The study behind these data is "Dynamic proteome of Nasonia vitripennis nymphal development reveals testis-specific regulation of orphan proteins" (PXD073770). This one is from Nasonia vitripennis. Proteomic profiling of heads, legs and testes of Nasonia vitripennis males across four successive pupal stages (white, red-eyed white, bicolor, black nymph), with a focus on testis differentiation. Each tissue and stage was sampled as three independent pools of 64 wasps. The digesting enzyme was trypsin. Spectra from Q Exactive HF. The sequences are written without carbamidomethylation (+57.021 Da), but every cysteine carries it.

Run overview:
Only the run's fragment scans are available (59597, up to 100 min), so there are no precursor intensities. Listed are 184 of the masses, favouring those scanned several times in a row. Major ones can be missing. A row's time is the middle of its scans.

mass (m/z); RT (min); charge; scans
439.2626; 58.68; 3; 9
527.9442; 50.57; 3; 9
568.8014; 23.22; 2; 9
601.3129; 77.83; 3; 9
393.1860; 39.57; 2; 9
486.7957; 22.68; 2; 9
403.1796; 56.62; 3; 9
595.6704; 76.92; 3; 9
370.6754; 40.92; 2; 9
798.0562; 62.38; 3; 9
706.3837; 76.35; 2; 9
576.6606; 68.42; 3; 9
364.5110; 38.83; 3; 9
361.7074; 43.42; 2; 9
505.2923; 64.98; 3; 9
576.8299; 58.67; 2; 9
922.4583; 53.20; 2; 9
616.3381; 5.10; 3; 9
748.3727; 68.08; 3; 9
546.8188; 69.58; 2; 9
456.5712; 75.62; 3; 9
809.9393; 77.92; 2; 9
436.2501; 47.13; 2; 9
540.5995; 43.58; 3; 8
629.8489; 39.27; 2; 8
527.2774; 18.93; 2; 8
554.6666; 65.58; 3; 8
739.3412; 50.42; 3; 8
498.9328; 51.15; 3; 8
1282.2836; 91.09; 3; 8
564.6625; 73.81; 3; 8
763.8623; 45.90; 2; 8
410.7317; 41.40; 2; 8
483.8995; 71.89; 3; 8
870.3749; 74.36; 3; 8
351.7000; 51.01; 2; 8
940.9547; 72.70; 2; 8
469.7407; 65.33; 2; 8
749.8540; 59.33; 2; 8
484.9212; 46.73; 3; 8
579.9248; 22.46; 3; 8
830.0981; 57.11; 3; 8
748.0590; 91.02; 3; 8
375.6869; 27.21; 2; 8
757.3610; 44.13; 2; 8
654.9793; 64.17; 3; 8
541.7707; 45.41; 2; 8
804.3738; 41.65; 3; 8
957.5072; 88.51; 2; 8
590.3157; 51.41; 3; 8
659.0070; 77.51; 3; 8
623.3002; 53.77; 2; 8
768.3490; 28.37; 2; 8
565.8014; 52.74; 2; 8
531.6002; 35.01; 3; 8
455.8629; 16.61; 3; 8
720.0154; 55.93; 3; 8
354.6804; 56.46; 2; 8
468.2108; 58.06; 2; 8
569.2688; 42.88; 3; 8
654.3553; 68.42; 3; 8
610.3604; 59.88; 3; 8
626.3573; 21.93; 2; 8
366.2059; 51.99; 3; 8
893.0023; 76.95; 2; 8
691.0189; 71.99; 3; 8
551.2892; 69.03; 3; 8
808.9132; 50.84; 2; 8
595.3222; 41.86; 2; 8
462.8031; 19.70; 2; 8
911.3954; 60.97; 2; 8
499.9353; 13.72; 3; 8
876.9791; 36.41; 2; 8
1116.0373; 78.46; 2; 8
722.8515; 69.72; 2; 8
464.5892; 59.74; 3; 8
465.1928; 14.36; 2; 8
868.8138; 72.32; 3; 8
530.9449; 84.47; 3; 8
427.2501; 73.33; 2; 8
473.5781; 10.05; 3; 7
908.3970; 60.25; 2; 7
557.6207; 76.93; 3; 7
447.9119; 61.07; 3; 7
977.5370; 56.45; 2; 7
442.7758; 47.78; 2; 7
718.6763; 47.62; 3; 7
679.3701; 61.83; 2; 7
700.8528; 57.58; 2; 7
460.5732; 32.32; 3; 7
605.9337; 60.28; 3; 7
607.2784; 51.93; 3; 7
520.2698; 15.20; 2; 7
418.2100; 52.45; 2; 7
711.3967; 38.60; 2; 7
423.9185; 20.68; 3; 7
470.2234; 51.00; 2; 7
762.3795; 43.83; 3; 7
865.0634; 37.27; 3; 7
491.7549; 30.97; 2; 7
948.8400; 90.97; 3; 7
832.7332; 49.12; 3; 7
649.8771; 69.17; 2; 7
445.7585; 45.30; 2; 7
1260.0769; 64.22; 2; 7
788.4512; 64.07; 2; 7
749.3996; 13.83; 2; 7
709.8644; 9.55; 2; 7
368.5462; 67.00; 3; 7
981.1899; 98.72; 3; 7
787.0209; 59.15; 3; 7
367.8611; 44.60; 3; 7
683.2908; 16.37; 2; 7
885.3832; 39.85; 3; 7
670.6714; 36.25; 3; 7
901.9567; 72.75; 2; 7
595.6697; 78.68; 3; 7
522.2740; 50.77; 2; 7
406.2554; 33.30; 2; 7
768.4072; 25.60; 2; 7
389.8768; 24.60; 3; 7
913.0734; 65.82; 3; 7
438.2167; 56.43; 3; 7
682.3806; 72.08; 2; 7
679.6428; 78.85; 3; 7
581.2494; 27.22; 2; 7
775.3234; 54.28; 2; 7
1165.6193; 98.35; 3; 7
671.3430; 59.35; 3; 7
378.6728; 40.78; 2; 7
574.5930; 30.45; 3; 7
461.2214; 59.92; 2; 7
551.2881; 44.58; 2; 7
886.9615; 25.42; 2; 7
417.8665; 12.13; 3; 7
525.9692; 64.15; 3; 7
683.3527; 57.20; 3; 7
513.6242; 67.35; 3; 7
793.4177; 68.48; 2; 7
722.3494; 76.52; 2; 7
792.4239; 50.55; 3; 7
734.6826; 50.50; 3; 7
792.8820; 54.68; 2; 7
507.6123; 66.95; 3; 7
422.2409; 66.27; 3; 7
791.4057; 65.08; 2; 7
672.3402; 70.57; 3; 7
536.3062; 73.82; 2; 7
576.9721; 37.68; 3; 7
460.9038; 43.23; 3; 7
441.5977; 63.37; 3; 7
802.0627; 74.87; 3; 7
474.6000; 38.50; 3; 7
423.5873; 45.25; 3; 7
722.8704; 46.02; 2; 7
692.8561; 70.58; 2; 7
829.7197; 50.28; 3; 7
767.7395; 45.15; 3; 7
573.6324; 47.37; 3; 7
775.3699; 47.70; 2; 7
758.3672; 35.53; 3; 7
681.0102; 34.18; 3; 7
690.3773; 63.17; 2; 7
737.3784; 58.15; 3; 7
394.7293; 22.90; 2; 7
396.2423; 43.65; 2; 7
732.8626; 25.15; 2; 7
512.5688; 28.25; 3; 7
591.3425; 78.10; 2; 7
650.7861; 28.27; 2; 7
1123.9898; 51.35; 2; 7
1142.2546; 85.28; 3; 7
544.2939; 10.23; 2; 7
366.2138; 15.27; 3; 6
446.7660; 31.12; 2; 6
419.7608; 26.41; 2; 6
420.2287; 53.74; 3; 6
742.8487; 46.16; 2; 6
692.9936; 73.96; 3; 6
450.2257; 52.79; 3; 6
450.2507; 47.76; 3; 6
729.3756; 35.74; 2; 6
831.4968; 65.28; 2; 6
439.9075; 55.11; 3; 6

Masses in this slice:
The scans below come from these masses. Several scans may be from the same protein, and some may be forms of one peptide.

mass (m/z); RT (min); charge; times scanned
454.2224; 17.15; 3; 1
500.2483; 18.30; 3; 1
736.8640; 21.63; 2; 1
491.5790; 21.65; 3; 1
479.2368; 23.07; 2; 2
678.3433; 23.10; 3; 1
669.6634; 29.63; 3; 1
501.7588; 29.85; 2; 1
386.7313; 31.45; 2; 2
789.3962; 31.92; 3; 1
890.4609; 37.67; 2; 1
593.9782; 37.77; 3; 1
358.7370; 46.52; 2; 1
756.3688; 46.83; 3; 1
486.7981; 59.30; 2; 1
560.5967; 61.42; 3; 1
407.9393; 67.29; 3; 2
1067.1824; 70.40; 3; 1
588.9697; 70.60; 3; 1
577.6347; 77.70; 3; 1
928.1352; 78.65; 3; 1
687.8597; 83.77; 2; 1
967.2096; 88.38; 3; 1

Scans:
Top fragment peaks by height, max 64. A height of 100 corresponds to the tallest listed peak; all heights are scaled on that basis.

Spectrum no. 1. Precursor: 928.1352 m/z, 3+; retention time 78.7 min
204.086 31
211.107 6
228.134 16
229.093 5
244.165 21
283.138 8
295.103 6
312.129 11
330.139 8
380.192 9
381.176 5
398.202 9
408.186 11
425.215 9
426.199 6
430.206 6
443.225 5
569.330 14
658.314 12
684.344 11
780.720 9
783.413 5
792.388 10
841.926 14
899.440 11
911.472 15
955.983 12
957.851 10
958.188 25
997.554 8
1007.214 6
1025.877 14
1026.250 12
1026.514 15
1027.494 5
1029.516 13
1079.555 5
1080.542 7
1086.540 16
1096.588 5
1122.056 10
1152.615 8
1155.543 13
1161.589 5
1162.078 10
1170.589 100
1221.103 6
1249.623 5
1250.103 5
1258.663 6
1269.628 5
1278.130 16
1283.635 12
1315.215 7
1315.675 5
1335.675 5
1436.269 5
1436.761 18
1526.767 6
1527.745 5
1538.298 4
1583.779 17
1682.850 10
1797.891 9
Peak labels:
b(2)-NH3 211.11
b(2) 228.13
NGG internal 229.09
PAN internal 283.14
NGGT internal 330.14
b(5)-H2O 425.22
b(5)-NH3 426.20
PANF internal 430.21
b(5) 443.23
PANFLD internal 658.31
y(5) 684.34
y(6) 783.41
y(14)++ 792.39
y(15)++ 841.93
y(16)++ 899.44
y(7) 911.47
y(17)++ 955.98
y(18)++ 1029.52
y(19)++ 1086.54
y(20)++ 1122.06
y(9) 1155.54
y(21)-H2O++ 1161.59
y(21)-NH3++ 1162.08
y(21)++ 1170.59
y(22)++ 1221.10
y(23)++ 1249.62
y(24)-NH3++ 1269.63
y(24)++ 1278.13
y(10) 1283.64
y(13) 1526.77
y(14) 1583.78
y(15) 1682.85
y(16) 1797.89
Candidates, best first:
1. LNGGTPANFLDVGGSVKEDQVYQAFR, 99%

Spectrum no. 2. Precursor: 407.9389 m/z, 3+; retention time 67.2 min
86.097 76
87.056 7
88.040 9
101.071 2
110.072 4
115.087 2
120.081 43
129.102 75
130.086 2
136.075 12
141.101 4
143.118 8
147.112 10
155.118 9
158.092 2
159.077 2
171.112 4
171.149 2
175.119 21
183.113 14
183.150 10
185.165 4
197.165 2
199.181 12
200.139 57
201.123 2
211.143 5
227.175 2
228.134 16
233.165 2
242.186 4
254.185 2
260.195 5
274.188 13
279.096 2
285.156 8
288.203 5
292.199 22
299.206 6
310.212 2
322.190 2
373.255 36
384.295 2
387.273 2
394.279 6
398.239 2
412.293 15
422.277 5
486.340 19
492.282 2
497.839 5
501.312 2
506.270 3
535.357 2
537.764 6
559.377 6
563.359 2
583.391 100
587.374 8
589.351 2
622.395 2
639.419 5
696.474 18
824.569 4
Peak labels:
imm(L/I) 86.10
a(1) 87.06
LG-CO internal 143.12
y(1)-NH3 158.09
LG internal 171.11
y(1) 175.12
IP-CO internal 183.15
a(2) 200.14
IP internal 211.14
b(2) 228.13
LK internal 242.19
y(2) 274.19
b(3) 285.16
y(5)++ 292.20
GLK internal 299.21
PLV internal 310.21
y(3) 373.26
b(4) 398.24
LGLK internal 412.29
y(4) 486.34
y(9)++ 497.84
y(5) 583.39
b(6)-NH3 622.40
b(6) 639.42
y(6) 696.47
y(7) 824.57
Candidates, best first:
1. NLGLKIPLVVR, 99%

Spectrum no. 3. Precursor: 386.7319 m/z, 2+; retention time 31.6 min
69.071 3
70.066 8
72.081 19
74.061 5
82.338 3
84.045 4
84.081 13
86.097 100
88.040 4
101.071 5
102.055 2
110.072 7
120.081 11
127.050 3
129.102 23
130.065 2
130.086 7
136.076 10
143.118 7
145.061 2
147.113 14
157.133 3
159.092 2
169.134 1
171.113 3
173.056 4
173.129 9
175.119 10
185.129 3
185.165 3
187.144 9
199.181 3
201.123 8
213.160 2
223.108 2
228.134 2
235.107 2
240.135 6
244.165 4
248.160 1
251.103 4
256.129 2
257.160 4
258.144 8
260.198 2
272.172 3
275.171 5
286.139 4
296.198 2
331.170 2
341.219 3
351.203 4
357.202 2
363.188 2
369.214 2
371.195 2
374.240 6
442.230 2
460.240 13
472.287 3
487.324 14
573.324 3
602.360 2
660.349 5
Peak labels:
imm(V) 72.08
imm(Q-NH3) 84.05
imm(K-NH3) 84.08
imm(L/I) 86.10
a(1) 88.04
imm(Q) 101.07
y(1)-H2O 129.10
y(1)-NH3 130.09
GI-CO internal 143.12
a(2) 145.06
y(1) 147.11
GI internal 171.11
b(2) 173.06
LV-CO internal 185.17
LV internal 213.16
VQ internal 228.13
y(4)++ 244.17
y(2)-H2O 257.16
a(3) 258.14
y(2) 275.17
b(3) 286.14
LVQ internal 341.22
y(3) 374.24
y(4) 487.32
Candidates, best first:
1. DGILVQK, 98%

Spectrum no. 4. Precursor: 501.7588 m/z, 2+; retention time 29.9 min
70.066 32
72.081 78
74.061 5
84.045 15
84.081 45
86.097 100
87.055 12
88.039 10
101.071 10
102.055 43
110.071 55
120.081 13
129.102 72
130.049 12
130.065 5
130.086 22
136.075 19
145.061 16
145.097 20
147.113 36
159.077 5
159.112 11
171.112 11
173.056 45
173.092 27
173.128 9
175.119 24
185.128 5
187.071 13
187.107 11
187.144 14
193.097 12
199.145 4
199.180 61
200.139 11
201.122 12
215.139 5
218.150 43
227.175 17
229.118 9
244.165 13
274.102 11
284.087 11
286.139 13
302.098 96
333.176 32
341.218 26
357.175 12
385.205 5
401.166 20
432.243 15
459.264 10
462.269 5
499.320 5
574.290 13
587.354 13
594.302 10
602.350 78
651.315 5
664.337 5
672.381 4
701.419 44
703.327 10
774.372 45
Peak labels:
imm(V) 72.08
imm(E-H2O) 84.05
imm(K-NH3) 84.08
a(1) 88.04
imm(E) 102.06
y(1)-H2O 129.10
y(1)-NH3 130.09
a(2) 145.06
y(1) 147.11
b(2) 173.06
y(2)-H2O 200.14
y(2)-NH3 201.12
y(2) 218.15
a(3) 274.10
b(3)-H2O 284.09
GEV internal 286.14
b(3) 302.10
y(3) 333.18
AVDA internal 357.18
GEVV internal 385.21
b(4) 401.17
y(4) 432.24
y(6) 602.35
y(7) 701.42
Candidates, best first:
1. DGEVVAVDAK, 99%

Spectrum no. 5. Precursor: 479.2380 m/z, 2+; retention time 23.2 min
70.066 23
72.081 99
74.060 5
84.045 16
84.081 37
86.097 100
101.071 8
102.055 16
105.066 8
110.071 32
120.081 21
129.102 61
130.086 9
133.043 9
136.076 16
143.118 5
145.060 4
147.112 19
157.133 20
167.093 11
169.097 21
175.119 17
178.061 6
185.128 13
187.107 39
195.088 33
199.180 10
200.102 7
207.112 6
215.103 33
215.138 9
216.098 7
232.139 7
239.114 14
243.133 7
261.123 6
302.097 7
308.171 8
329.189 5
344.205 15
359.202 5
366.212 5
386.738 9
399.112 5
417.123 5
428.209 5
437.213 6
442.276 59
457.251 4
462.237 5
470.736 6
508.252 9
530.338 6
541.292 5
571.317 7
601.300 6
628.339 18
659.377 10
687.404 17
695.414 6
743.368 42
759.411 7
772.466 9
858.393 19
Peak labels: none made
Candidates, best first: not identified

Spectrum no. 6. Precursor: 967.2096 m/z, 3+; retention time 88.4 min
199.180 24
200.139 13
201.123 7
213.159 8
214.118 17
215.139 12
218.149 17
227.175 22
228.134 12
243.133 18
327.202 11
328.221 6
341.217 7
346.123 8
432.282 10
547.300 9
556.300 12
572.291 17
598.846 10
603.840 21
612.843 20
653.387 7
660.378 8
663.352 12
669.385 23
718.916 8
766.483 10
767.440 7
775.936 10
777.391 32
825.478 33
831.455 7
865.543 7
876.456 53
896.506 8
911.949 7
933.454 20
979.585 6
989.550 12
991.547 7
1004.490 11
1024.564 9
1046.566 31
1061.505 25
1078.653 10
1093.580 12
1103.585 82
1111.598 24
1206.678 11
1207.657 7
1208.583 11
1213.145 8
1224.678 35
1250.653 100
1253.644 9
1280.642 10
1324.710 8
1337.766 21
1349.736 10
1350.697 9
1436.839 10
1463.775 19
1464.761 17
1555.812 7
Peak labels:
a(2) 199.18
y(2)-H2O 200.14
y(2)-NH3 201.12
LV internal 213.16
VN internal 214.12
LT internal 215.14
y(2) 218.15
b(2) 227.18
VQ internal 228.13
LVN internal 327.20
b(3) 328.22
TED internal 346.12
y(4) 432.28
b(10)-H2O++ 547.30
b(10)++ 556.30
b(5) 572.29
b(11)-H2O++ 603.84
b(11)++ 612.84
b(12)-H2O++ 660.38
y(6) 663.35
b(12)++ 669.39
b(13)++ 718.92
b(14)++ 775.94
y(7) 777.39
b(15)++ 825.48
y(8) 876.46
b(8) 896.51
y(9) 989.55
b(9) 1024.56
y(10) 1046.57
b(10)-H2O 1093.58
y(11) 1103.59
b(10) 1111.60
b(11)-H2O 1206.68
b(11)-NH3 1207.66
b(11) 1224.68
y(12) 1250.65
b(12) 1337.77
y(13) 1349.74
b(13) 1436.84
y(14) 1463.78
Candidates, best first:
1. ILTEDPKVQSILVNVFGGIVNCATIAK, 90%

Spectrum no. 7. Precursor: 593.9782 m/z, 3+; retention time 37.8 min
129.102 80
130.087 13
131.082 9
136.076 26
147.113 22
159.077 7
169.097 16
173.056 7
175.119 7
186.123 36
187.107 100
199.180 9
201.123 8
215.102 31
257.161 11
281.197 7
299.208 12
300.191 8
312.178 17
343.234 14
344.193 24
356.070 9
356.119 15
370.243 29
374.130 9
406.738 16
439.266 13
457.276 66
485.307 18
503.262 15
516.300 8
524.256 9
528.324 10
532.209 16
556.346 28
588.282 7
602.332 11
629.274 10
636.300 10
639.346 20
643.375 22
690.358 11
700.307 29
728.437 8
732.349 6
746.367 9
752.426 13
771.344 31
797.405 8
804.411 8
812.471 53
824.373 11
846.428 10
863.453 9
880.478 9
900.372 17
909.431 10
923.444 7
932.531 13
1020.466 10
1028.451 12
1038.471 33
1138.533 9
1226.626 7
Peak labels:
imm(Y) 136.08
y(2)-H2O 169.10
y(2) 187.11
b(2) 215.10
AGK internal 257.16
GKI internal 299.21
y(3) 300.19
TGKG internal 344.19
AGKI internal 370.24
y(5) 485.31
y(6) 556.35
y(7) 643.38
b(15)-NH3++ 732.35
b(8) 746.37
b(16)++ 797.41
b(9) 909.43
b(10)-H2O 1020.47
b(10) 1038.47
Candidates, best first:
1. VDSTGKGTYEVSAGKIPA, 99%
Looks chimeric with: GDGGSPLVCPVK, 2+, precursor 593.30. Ions: y(1) 147.11, b(2) 173.06, y(3) 343.23, b(5) 374.13, y(4) 503.26, y(5) 602.33, y(7) 812.47

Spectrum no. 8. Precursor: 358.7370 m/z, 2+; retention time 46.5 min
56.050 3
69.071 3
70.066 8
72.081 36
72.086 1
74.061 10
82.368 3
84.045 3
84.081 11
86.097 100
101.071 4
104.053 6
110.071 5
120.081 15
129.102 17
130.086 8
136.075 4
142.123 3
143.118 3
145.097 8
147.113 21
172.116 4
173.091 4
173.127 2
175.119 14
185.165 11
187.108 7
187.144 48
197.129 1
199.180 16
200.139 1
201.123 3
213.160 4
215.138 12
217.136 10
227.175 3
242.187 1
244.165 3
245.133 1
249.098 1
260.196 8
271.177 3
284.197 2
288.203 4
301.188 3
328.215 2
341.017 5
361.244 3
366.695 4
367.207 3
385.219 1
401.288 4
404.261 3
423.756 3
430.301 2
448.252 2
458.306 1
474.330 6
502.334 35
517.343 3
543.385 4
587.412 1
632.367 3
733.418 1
Peak labels:
imm(K-NH3) 84.08
imm(L/I) 86.10
y(1)-H2O 129.10
y(1)-NH3 130.09
y(1) 147.11
b(2) 200.14
y(2)-H2O 242.19
y(2) 260.20
LGL internal 284.20
y(4) 430.30
Candidates, best first:
1. AKSLGLK, 45%
2. KAVASIK, 15%
The evidence is split between these peptides.

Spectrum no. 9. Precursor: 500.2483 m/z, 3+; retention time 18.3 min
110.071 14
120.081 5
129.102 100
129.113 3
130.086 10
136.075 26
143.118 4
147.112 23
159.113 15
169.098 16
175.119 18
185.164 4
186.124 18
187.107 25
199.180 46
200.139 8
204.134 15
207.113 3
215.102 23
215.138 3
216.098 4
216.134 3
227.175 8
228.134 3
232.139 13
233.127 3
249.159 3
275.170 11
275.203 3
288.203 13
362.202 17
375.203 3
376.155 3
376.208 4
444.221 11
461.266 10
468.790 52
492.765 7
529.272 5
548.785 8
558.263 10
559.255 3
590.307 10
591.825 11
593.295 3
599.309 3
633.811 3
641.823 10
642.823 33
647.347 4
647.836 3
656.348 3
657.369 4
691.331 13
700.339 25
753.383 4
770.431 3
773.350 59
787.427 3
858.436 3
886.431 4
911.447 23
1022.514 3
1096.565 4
Peak labels:
y(1)-H2O 129.10
y(1)-NH3 130.09
imm(Y) 136.08
y(1) 147.11
y(2)-H2O 186.12
a(2) 187.11
y(2) 204.13
b(2) 215.10
SAG internal 216.10
y(3) 275.17
y(4) 362.20
y(5) 461.27
y(11)++ 548.79
y(6) 590.31
y(12)++ 599.31
y(13)++ 642.82
y(14)-H2O++ 691.33
y(14)++ 700.34
y(7) 753.38
y(9) 911.45
y(10)-NH3 1022.51
y(11) 1096.57
Candidates, best first:
1. VDSTGKGTYEVSAGK, 90%

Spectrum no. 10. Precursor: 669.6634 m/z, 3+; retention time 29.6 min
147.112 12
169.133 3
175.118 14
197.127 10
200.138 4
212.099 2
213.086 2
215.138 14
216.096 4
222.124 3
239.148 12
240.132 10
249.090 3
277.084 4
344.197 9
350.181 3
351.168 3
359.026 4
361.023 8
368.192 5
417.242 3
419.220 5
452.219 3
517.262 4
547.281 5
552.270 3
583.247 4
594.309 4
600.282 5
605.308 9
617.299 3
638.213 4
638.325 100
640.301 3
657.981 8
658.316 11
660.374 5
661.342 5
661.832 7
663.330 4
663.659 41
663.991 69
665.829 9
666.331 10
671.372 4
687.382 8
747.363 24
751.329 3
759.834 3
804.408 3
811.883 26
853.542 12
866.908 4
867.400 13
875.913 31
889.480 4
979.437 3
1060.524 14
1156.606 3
Peak labels:
y(1) 175.12
b(2)-H2O 239.15
b(2)-NH3 240.13
b(3)-NH3 368.19
y(3) 417.24
precursor-H2O+++ 663.66
precursor-NH3+++ 663.99
y(10)++ 665.83
y(10)++ isotope 666.33
y(11)++ 747.36
y(12)++ 811.88
y(13)-H2O++ 866.91
y(13)-NH3++ 867.40
y(13)++ 875.91
Candidates, best first:
1. QKQEYEEQERIELER, 90%

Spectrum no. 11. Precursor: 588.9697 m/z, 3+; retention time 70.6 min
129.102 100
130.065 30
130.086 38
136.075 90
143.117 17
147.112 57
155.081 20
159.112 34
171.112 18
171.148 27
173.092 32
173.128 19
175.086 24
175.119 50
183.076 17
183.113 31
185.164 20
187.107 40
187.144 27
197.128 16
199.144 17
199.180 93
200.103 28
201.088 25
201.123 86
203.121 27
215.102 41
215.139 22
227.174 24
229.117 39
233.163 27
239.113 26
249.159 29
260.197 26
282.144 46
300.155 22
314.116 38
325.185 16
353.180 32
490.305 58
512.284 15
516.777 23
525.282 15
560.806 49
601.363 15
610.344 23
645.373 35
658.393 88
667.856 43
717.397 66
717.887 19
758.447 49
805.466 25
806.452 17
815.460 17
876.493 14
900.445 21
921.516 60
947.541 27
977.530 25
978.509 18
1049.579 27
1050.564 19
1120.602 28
Peak labels:
imm(Y) 136.08
a(2) 173.09
y(1) 175.12
b(2)-H2O 183.08
b(2) 201.09
b(3)-H2O 314.12
y(8)-NH3++ 516.78
y(8)++ 525.28
y(9)++ 560.81
y(10)++ 610.34
y(5) 645.37
y(11)++ 667.86
y(12)++ 717.40
y(6) 758.45
y(7) 921.52
y(8) 1049.58
y(9) 1120.60
Candidates, best first:
1. EAMVDVAQYINEVKR, 99%
Looks chimeric with: EVAAFPAPFVK, 2+, precursor 588.33. Ions: y(1) 147.11, b(2) 229.12, b(3) 300.16, y(4) 490.31, y(6) 658.39, y(8) 876.49, y(9) 947.54

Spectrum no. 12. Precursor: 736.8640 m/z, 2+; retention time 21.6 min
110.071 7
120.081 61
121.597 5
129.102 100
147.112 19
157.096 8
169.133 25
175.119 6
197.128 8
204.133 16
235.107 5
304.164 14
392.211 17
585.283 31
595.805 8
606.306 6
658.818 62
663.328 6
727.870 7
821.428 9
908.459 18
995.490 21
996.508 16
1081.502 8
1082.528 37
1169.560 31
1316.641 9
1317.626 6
Peak labels:
imm(F) 120.08
a(2) 129.10
y(1) 147.11
b(2) 157.10
y(2) 204.13
FS internal 235.11
b(3) 304.16
y(4) 392.21
y(12)++ 585.28
y(6) 606.31
y(13)++ 658.82
y(8) 821.43
y(9) 908.46
y(10) 995.49
b(11) 1081.50
y(11) 1082.53
y(12) 1169.56
y(13) 1316.64
Candidates, best first:
1. GVFSSSSSKVDSTGK, 99%

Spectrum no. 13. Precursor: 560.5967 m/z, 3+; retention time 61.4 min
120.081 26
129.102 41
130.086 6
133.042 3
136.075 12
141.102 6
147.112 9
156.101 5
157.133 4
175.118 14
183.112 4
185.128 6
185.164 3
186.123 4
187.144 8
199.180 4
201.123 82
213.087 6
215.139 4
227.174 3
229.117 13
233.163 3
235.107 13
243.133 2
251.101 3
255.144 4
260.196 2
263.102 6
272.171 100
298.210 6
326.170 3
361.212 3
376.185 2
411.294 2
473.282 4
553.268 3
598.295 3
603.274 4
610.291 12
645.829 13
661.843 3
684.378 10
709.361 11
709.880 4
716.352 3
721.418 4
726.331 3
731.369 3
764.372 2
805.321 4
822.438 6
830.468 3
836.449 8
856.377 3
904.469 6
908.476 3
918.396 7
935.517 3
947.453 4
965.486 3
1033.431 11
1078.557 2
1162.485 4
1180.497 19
Peak labels:
imm(F) 120.08
y(1) 175.12
a(2) 201.12
DP internal 213.09
LE-CO internal 215.14
b(2) 229.12
FD-CO internal 235.11
LE internal 243.13
y(2)-NH3 255.14
FD internal 263.10
y(2) 272.17
b(3) 376.19
y(12)++ 726.33
y(6) 731.37
Candidates, best first:
1. DIFDLEDTSEKDPR, 90%

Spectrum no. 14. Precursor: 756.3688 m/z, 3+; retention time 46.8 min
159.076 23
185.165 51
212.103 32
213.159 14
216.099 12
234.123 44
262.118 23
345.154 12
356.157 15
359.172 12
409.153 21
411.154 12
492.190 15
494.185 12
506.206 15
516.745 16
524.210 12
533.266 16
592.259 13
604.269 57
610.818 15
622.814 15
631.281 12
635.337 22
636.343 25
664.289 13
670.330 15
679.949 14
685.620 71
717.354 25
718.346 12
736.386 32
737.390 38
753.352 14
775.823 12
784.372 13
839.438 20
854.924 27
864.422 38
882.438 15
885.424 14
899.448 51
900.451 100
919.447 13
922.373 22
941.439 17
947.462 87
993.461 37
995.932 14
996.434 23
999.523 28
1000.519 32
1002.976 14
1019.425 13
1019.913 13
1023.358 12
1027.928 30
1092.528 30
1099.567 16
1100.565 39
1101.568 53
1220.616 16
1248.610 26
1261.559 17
Peak labels:
b(2) 159.08
b(4)-H2O 356.16
y(5) 604.27
y(10)++ 610.82
y(6) 717.35
y(14)++ 854.92
y(7) 864.42
y(16)++ 947.46
y(8) 993.46
y(17)-NH3++ 1002.98
y(9) 1092.53
y(10) 1220.62
Candidates, best first:
1. TGSQGQCTQVKVEFLGEENR, 90%

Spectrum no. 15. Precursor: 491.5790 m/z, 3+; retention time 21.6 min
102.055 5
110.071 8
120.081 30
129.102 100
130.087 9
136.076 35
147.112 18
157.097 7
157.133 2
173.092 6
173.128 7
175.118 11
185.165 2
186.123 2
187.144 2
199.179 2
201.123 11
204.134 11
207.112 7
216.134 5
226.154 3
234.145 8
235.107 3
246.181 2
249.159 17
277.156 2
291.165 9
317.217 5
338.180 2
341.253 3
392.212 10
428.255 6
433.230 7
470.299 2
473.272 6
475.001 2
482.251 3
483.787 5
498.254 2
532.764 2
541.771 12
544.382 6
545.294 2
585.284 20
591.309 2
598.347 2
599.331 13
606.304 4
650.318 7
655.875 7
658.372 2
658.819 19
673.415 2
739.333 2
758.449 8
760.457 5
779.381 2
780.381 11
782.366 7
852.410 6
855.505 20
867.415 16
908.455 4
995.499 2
Same neutral mass as scan 12, in a different charge state and at about the same time. Shared peaks include that scan's y(1), y(2), y(4), y(6), y(9), y(10), y(12)++ and y(13)++.
Peak labels:
imm(F) 120.08
a(2) 129.10
y(1)-NH3 130.09
y(1) 147.11
b(2) 157.10
y(2)-H2O 186.12
y(2) 204.13
FS-CO internal 207.11
SK internal 216.13
FS internal 235.11
y(4) 392.21
y(10)++ 498.25
y(11)-H2O++ 532.76
y(11)++ 541.77
y(12)++ 585.28
y(6) 606.30
y(13)-NH3++ 650.32
y(13)++ 658.82
b(8) 739.33
b(9) 867.42
y(9) 908.46
y(10) 995.50
Candidates, best first:
1. GVFSSSSSKVDSTGK, 99%
Looks chimeric with: KLVEQNSEVKLGK, 3+, precursor 491.29. Ions: y(3) 317.22, b(3) 341.25, b(4) 470.30, y(5) 544.38, y(7) 760.46

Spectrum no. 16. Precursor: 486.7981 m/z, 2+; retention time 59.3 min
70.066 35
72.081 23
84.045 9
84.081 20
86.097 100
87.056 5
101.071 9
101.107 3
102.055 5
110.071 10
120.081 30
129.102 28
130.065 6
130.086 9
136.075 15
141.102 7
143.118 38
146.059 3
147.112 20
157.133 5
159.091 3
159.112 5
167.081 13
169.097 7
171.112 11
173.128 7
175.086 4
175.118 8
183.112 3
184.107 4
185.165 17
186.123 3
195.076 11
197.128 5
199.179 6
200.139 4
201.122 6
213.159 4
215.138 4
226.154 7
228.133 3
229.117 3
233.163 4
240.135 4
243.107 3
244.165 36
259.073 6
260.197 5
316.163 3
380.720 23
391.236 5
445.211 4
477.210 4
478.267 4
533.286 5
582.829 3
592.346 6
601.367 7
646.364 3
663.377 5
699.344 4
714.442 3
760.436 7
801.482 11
Peak labels:
imm(P) 70.07
imm(V) 72.08
imm(Q-NH3) 84.05
imm(K-NH3) 84.08
imm(L/I) 86.10
imm(Q) 101.07
imm(K) 101.11
imm(F) 120.08
y(1)-H2O 129.10
y(1)-NH3 130.09
PA-CO internal 141.10
y(1) 147.11
PA internal 169.10
a(2) 185.17
y(2)-H2O 186.12
VP internal 197.13
b(2) 213.16
PAF internal 316.16
y(7)++ 380.72
y(5) 592.35
y(6) 663.38
y(7) 760.44
Candidates, best first:
1. LVPAFLQGK, 98%

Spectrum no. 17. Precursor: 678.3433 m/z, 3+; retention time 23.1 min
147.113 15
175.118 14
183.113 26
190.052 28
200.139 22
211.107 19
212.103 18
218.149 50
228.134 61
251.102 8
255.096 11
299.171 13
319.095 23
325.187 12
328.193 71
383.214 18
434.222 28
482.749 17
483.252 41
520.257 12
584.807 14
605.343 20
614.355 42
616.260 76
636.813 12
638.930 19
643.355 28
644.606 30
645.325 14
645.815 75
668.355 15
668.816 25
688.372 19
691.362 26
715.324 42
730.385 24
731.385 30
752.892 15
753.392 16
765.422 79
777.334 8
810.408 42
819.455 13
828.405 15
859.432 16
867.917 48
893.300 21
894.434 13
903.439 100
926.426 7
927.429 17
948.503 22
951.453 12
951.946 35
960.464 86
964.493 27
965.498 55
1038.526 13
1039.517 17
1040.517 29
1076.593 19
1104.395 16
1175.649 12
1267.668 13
Peak labels:
y(1) 147.11
a(2) 200.14
b(2)-NH3 211.11
y(2) 218.15
b(2) 228.13
b(3) 299.17
y(4) 434.22
y(13)++ 688.37
y(7) 691.36
y(14)++ 752.89
y(14)++ isotope 753.39
y(15)++ 810.41
y(8) 819.46
y(16)++ 867.92
y(17)-H2O++ 894.43
y(17)++ 903.44
y(9) 948.50
y(18)-H2O++ 951.45
y(18)-NH3++ 951.95
y(18)++ 960.46
y(10) 1076.59
y(11) 1175.65
Candidates, best first:
1. INADDEAEVKEKGTVTDAK, 90%

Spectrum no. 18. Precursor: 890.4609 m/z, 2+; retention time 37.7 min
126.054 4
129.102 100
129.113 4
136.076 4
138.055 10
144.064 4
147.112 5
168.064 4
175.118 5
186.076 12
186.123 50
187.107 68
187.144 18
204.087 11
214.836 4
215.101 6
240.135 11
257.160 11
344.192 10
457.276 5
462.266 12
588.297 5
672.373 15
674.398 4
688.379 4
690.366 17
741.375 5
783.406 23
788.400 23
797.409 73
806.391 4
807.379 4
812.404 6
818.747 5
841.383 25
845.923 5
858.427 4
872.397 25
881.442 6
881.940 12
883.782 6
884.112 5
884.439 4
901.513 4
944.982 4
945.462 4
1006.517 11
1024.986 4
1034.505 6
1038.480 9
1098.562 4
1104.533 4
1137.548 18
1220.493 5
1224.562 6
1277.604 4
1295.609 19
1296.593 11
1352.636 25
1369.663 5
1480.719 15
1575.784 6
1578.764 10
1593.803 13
The same neutral mass as scan 7, in a different charge state and at about the same time. Shared peaks include that scan's b(2), b(10), b(16)++ and y(2).
Peak labels:
imm(Y) 136.08
GK internal 186.12
y(2) 187.11
b(2) 215.10
AGK internal 257.16
TGKG internal 344.19
b(6) 588.30
y(16)++ 783.41
b(16)-H2O++ 788.40
b(16)++ 797.41
b(17)++ 845.92
precursor-H2O++ 881.44
precursor-NH3++ 881.94
b(10) 1038.48
b(11) 1137.55
b(12) 1224.56
b(13)-H2O 1277.60
b(13) 1295.61
b(14) 1352.64
b(15) 1480.72
b(16)-H2O 1575.78
b(16) 1593.80
Candidates, best first:
1. VDSTGKGTYEVSAGKIPA, 99%

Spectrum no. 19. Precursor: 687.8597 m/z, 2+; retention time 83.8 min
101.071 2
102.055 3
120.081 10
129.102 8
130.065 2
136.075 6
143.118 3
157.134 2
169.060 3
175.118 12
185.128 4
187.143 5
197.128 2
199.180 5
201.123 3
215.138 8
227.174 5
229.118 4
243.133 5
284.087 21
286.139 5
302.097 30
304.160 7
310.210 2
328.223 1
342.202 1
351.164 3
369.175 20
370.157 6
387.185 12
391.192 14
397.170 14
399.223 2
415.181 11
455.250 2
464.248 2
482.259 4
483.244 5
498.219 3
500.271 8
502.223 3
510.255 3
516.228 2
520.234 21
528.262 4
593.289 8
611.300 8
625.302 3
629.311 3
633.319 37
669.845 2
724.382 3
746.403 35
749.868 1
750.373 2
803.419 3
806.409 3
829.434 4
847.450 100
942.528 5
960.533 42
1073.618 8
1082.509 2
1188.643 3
Peak labels:
a(1) 102.06
b(2)-H2O 169.06
y(1) 175.12
LT-CO internal 187.14
LT-H2O internal 197.13
LL-CO internal 199.18
DL-CO internal 201.12
LT internal 215.14
LL internal 227.17
DL internal 229.12
LE internal 243.13
b(3)-H2O 284.09
GDL internal 286.14
b(3) 302.10
y(2) 304.16
LLT-H2O internal 310.21
LLT internal 328.22
DLL internal 342.20
a(4) 387.19
y(3) 391.19
b(4)-H2O 397.17
GDLL internal 399.22
b(4) 415.18
a(5) 500.27
y(4)-H2O 502.22
b(5)-H2O 510.26
y(4) 520.23
b(5) 528.26
b(6)-H2O 611.30
b(6) 629.31
y(5) 633.32
b(7)-H2O 724.38
y(6) 746.40
y(7)-H2O 829.43
y(7) 847.45
y(8)-H2O 942.53
y(8) 960.53
y(9) 1073.62
y(10) 1188.64
Candidates, best first:
1. EGDLLTLLESER, 99%

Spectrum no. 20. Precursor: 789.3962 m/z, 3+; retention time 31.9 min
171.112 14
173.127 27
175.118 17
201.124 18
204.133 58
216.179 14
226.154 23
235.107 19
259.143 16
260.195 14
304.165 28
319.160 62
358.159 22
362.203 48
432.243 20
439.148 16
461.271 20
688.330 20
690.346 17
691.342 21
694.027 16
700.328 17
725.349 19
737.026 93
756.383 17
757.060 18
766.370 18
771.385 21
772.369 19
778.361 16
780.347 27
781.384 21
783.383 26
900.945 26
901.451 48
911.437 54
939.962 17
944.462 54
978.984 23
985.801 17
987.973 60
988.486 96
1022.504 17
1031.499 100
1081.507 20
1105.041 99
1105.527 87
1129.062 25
Peak labels:
y(2) 204.13
FS internal 235.11
b(3) 304.17
y(4) 362.20
y(5) 461.27
y(14)-H2O++ 691.34
y(14)++ 700.33
y(22)+++ 737.03
b(16)++ 756.38
precursor-NH3+++ 783.38
y(18)++ 900.95
y(18)++ isotope 901.45
y(9) 911.44
y(19)++ 944.46
y(20)-H2O++ 978.98
y(20)++ 987.97
y(10)-NH3 1022.50
y(21)++ 1031.50
b(11) 1081.51
y(22)++ 1105.04
Candidates, best first:
1. GVFSSSSSKVDSTGKGTYEVSAGK isolated at M+1, 99%

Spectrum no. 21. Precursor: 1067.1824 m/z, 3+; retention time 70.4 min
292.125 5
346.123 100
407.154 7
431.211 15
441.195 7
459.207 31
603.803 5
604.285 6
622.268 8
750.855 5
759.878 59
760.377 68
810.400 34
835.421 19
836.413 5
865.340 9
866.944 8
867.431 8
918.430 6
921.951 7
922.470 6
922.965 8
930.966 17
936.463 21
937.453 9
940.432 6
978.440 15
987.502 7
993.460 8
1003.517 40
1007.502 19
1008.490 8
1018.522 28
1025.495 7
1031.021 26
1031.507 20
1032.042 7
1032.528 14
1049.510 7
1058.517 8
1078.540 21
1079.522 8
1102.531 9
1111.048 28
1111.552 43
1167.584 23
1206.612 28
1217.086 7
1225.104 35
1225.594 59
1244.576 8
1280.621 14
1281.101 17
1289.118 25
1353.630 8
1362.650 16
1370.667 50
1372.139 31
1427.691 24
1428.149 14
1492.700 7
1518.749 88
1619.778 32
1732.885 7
Peak labels:
YQ internal 292.13
b(3) 346.12
YQD internal 407.15
a(4) 431.21
b(4)-H2O 441.20
b(4) 459.21
y(13)++ 603.80
b(5) 622.27
y(16)++ 759.88
y(16)++ isotope 760.38
y(17)++ 810.40
y(8) 835.42
y(18)++ 866.94
y(19)-H2O++ 921.95
y(19)-NH3++ 922.47
y(19)-NH3++ isotope 922.97
y(19)++ 930.97
y(9) 936.46
b(8) 978.44
y(20)++ 987.50
y(10) 1007.50
y(21)++ 1031.02
y(11) 1078.54
y(22)-NH3++ 1102.53
y(22)++ 1111.05
y(22)++ isotope 1111.55
y(23)++ 1167.58
y(13) 1206.61
y(24)++ 1225.10
y(25)-NH3++ 1280.62
y(25)++ 1289.12
y(26)++ 1370.67
y(16) 1518.75
y(17) 1619.78
y(18) 1732.89
Candidates, best first:
1. SEEIYQDLCSLQLTPSQGAAATSTTGGEKR isolated at M+1, 99%

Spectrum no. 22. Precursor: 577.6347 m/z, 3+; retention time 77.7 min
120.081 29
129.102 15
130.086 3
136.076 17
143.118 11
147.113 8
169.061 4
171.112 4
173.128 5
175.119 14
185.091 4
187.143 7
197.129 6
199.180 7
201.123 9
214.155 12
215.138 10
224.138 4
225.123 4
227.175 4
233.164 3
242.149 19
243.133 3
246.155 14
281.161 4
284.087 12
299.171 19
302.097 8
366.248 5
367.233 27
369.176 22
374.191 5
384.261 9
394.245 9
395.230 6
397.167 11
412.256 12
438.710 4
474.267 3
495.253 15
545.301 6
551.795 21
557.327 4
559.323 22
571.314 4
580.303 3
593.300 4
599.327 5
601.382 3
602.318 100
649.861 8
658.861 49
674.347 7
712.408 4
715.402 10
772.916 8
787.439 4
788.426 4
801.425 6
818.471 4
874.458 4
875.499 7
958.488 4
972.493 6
Peak labels:
b(2)-H2O 169.06
y(1) 175.12
LT-CO internal 187.14
LT-H2O internal 197.13
LL-CO internal 199.18
LT internal 215.14
LE-H2O internal 225.12
LL internal 227.18
LE internal 243.13
y(2) 246.16
b(3)-H2O 284.09
b(3) 302.10
y(6)++ 374.19
b(4)-H2O 397.17
y(7)++ 438.71
y(8)++ 495.25
y(9)++ 551.80
y(10)++ 602.32
y(11)-H2O++ 649.86
y(11)++ 658.86
y(12)++ 715.40
y(13)++ 772.92
y(14)++ 801.43
Candidates, best first:
1. EGDLLTLLESEREAR, 99%
Looks chimeric with: SIKLDSIPSIEAALDR, 3+, precursor 576.66. Ions: b(2) 201.12, y(4) 474.27, y(5) 545.30, b(5) 557.33, y(6) 674.35, y(8) 874.46

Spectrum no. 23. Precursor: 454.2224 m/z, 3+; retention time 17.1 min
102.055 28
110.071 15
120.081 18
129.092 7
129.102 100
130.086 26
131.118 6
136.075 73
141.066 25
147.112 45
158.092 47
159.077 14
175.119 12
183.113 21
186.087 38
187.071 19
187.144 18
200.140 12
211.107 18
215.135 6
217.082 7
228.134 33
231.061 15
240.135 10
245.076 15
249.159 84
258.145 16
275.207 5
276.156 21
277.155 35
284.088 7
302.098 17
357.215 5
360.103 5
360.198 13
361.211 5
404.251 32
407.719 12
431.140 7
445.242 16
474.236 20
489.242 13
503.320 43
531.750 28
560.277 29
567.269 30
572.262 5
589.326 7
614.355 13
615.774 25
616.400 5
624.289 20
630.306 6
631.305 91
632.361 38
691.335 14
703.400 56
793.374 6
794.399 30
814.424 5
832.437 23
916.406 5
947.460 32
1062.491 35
Relative to scan 17, the neutral mass is about 672.36 Da lighter. Recurring here: that scan's b(2) and y(1). Shifted by that mass, divided by the ion's charge: that scan's y(15)++ to 474.24 (y(8)++ here), y(17)++ to 567.27 (y(10)++ here), y(18)++ to 624.29 (y(11)++ here).
Peak labels:
imm(E) 102.06
y(1)-H2O 129.10
y(1)-NH3 130.09
y(1) 147.11
a(2) 200.14
b(2)-NH3 211.11
b(2) 228.13
y(2)-H2O 258.15
y(2) 276.16
ADD internal 302.10
EVK internal 357.22
DDE internal 360.10
y(3) 404.25
y(7)-H2O++ 407.72
ADDE internal 431.14
y(8)++ 474.24
y(4) 503.32
y(9)++ 531.75
y(10)++ 567.27
y(5)-H2O 614.36
y(11)-NH3++ 615.77
y(11)++ 624.29
y(5) 632.36
y(6) 703.40
y(7)-H2O 814.42
y(7) 832.44
y(8) 947.46
y(9) 1062.49
Candidates, best first:
1. INADDEAEVKEK, 90%

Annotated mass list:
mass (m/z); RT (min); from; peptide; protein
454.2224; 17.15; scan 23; INADDEAEVKEK; Uncharacterized protein (A0A7M7LM08)
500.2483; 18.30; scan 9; VDSTGKGTYEVSAGK; Uncharacterized protein (A0A7M7LM08)
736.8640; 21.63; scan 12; GVFSSSSSKVDSTGK; Uncharacterized protein (A0A7M7LM08)
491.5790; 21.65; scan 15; GVFSSSSSKVDSTGK; Uncharacterized protein (A0A7M7LM08)
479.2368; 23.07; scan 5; no label; -
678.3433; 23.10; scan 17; INADDEAEVKEKGTVTDAK; Uncharacterized protein (A0A7M7LM08)
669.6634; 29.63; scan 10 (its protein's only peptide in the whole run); QKQEYEEQERIELER; MPN domain-containing protein (A0A7M7J6D4) (rests on one peptide)
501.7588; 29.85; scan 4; DGEVVAVDAK; Succinate--CoA ligase [GDP-forming] subunit beta, mitochondrial (A0A7M7QLG8)
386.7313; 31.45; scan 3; DGILVQK; Succinate--CoA ligase [GDP-forming] subunit beta, mitochondrial (A0A7M7QLG8)
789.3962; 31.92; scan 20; GVFSSSSSKVDSTGKGTYEVSAGK isolated at M+1; Uncharacterized protein (A0A7M7LM08)
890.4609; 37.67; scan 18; VDSTGKGTYEVSAGKIPA; Uncharacterized protein (A0A7M7LM08)
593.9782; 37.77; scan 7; VDSTGKGTYEVSAGKIPA; Uncharacterized protein (A0A7M7LM08)
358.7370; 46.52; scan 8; AKSLGLK (only a guess); -
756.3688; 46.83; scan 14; TGSQGQCTQVKVEFLGEENR; Small ribosomal subunit protein eS28 (A0A7M7LJU3)
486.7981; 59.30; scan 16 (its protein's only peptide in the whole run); LVPAFLQGK; DNA-directed RNA polymerase subunit beta (A0A7M7G9B9) (rests on one peptide)
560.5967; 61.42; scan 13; DIFDLEDTSEKDPR; Succinate--CoA ligase [GDP-forming] subunit beta, mitochondrial (A0A7M7QLG8)
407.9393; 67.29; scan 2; NLGLKIPLVVR; Succinate--CoA ligase [GDP-forming] subunit beta, mitochondrial (A0A7M7QLG8)
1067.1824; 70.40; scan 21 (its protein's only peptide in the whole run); SEEIYQDLCSLQLTPSQGAAATSTTGGEKR isolated at M+1; Protein vav (A0A7M7Q3H7) (rests on one peptide)
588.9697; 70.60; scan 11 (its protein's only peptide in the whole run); EAMVDVAQYINEVKR; Protein vav (A0A7M7Q3H7) (rests on one peptide)
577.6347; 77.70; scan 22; EGDLLTLLESEREAR; Small ribosomal subunit protein eS28 (A0A7M7LJU3)
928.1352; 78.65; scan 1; LNGGTPANFLDVGGSVKEDQVYQAFR; Succinate--CoA ligase [GDP-forming] subunit beta, mitochondrial (A0A7M7QLG8)
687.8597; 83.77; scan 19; EGDLLTLLESER; Small ribosomal subunit protein eS28 (A0A7M7LJU3)
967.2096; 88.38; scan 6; ILTEDPKVQSILVNVFGGIVNCATIAK; Succinate--CoA ligase [GDP-forming] subunit beta, mitochondrial (A0A7M7QLG8)

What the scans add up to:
- Scans 1, 2, 3, 4, 6 and 13: 6 peptides of Succinate--CoA ligase [GDP-forming] subunit beta, mitochondrial (100123453, A0A7M7QLG8). These scans cover residues 126-132, 244-253, 266-279, 316-368 and 376-386 of its 441 residues.
- Scans 7, 9, 12, 15, 17, 18, 20 and 23: 6 peptides of Uncharacterized protein (A0A7M7LM08). These scans cover residues 433-478 of its 478 residues.
- Scans 11 and 21: 2 peptides of Protein vav (A0A7M7Q3H7). These scans cover residues 210-239 and 404-418 of its 823 residues.
- Scans 14, 19 and 22: 3 peptides of Small ribosomal subunit protein eS28 (100114027, A0A7M7LJU3). These scans cover residues 17-36 and 48-62 of its 65 residues.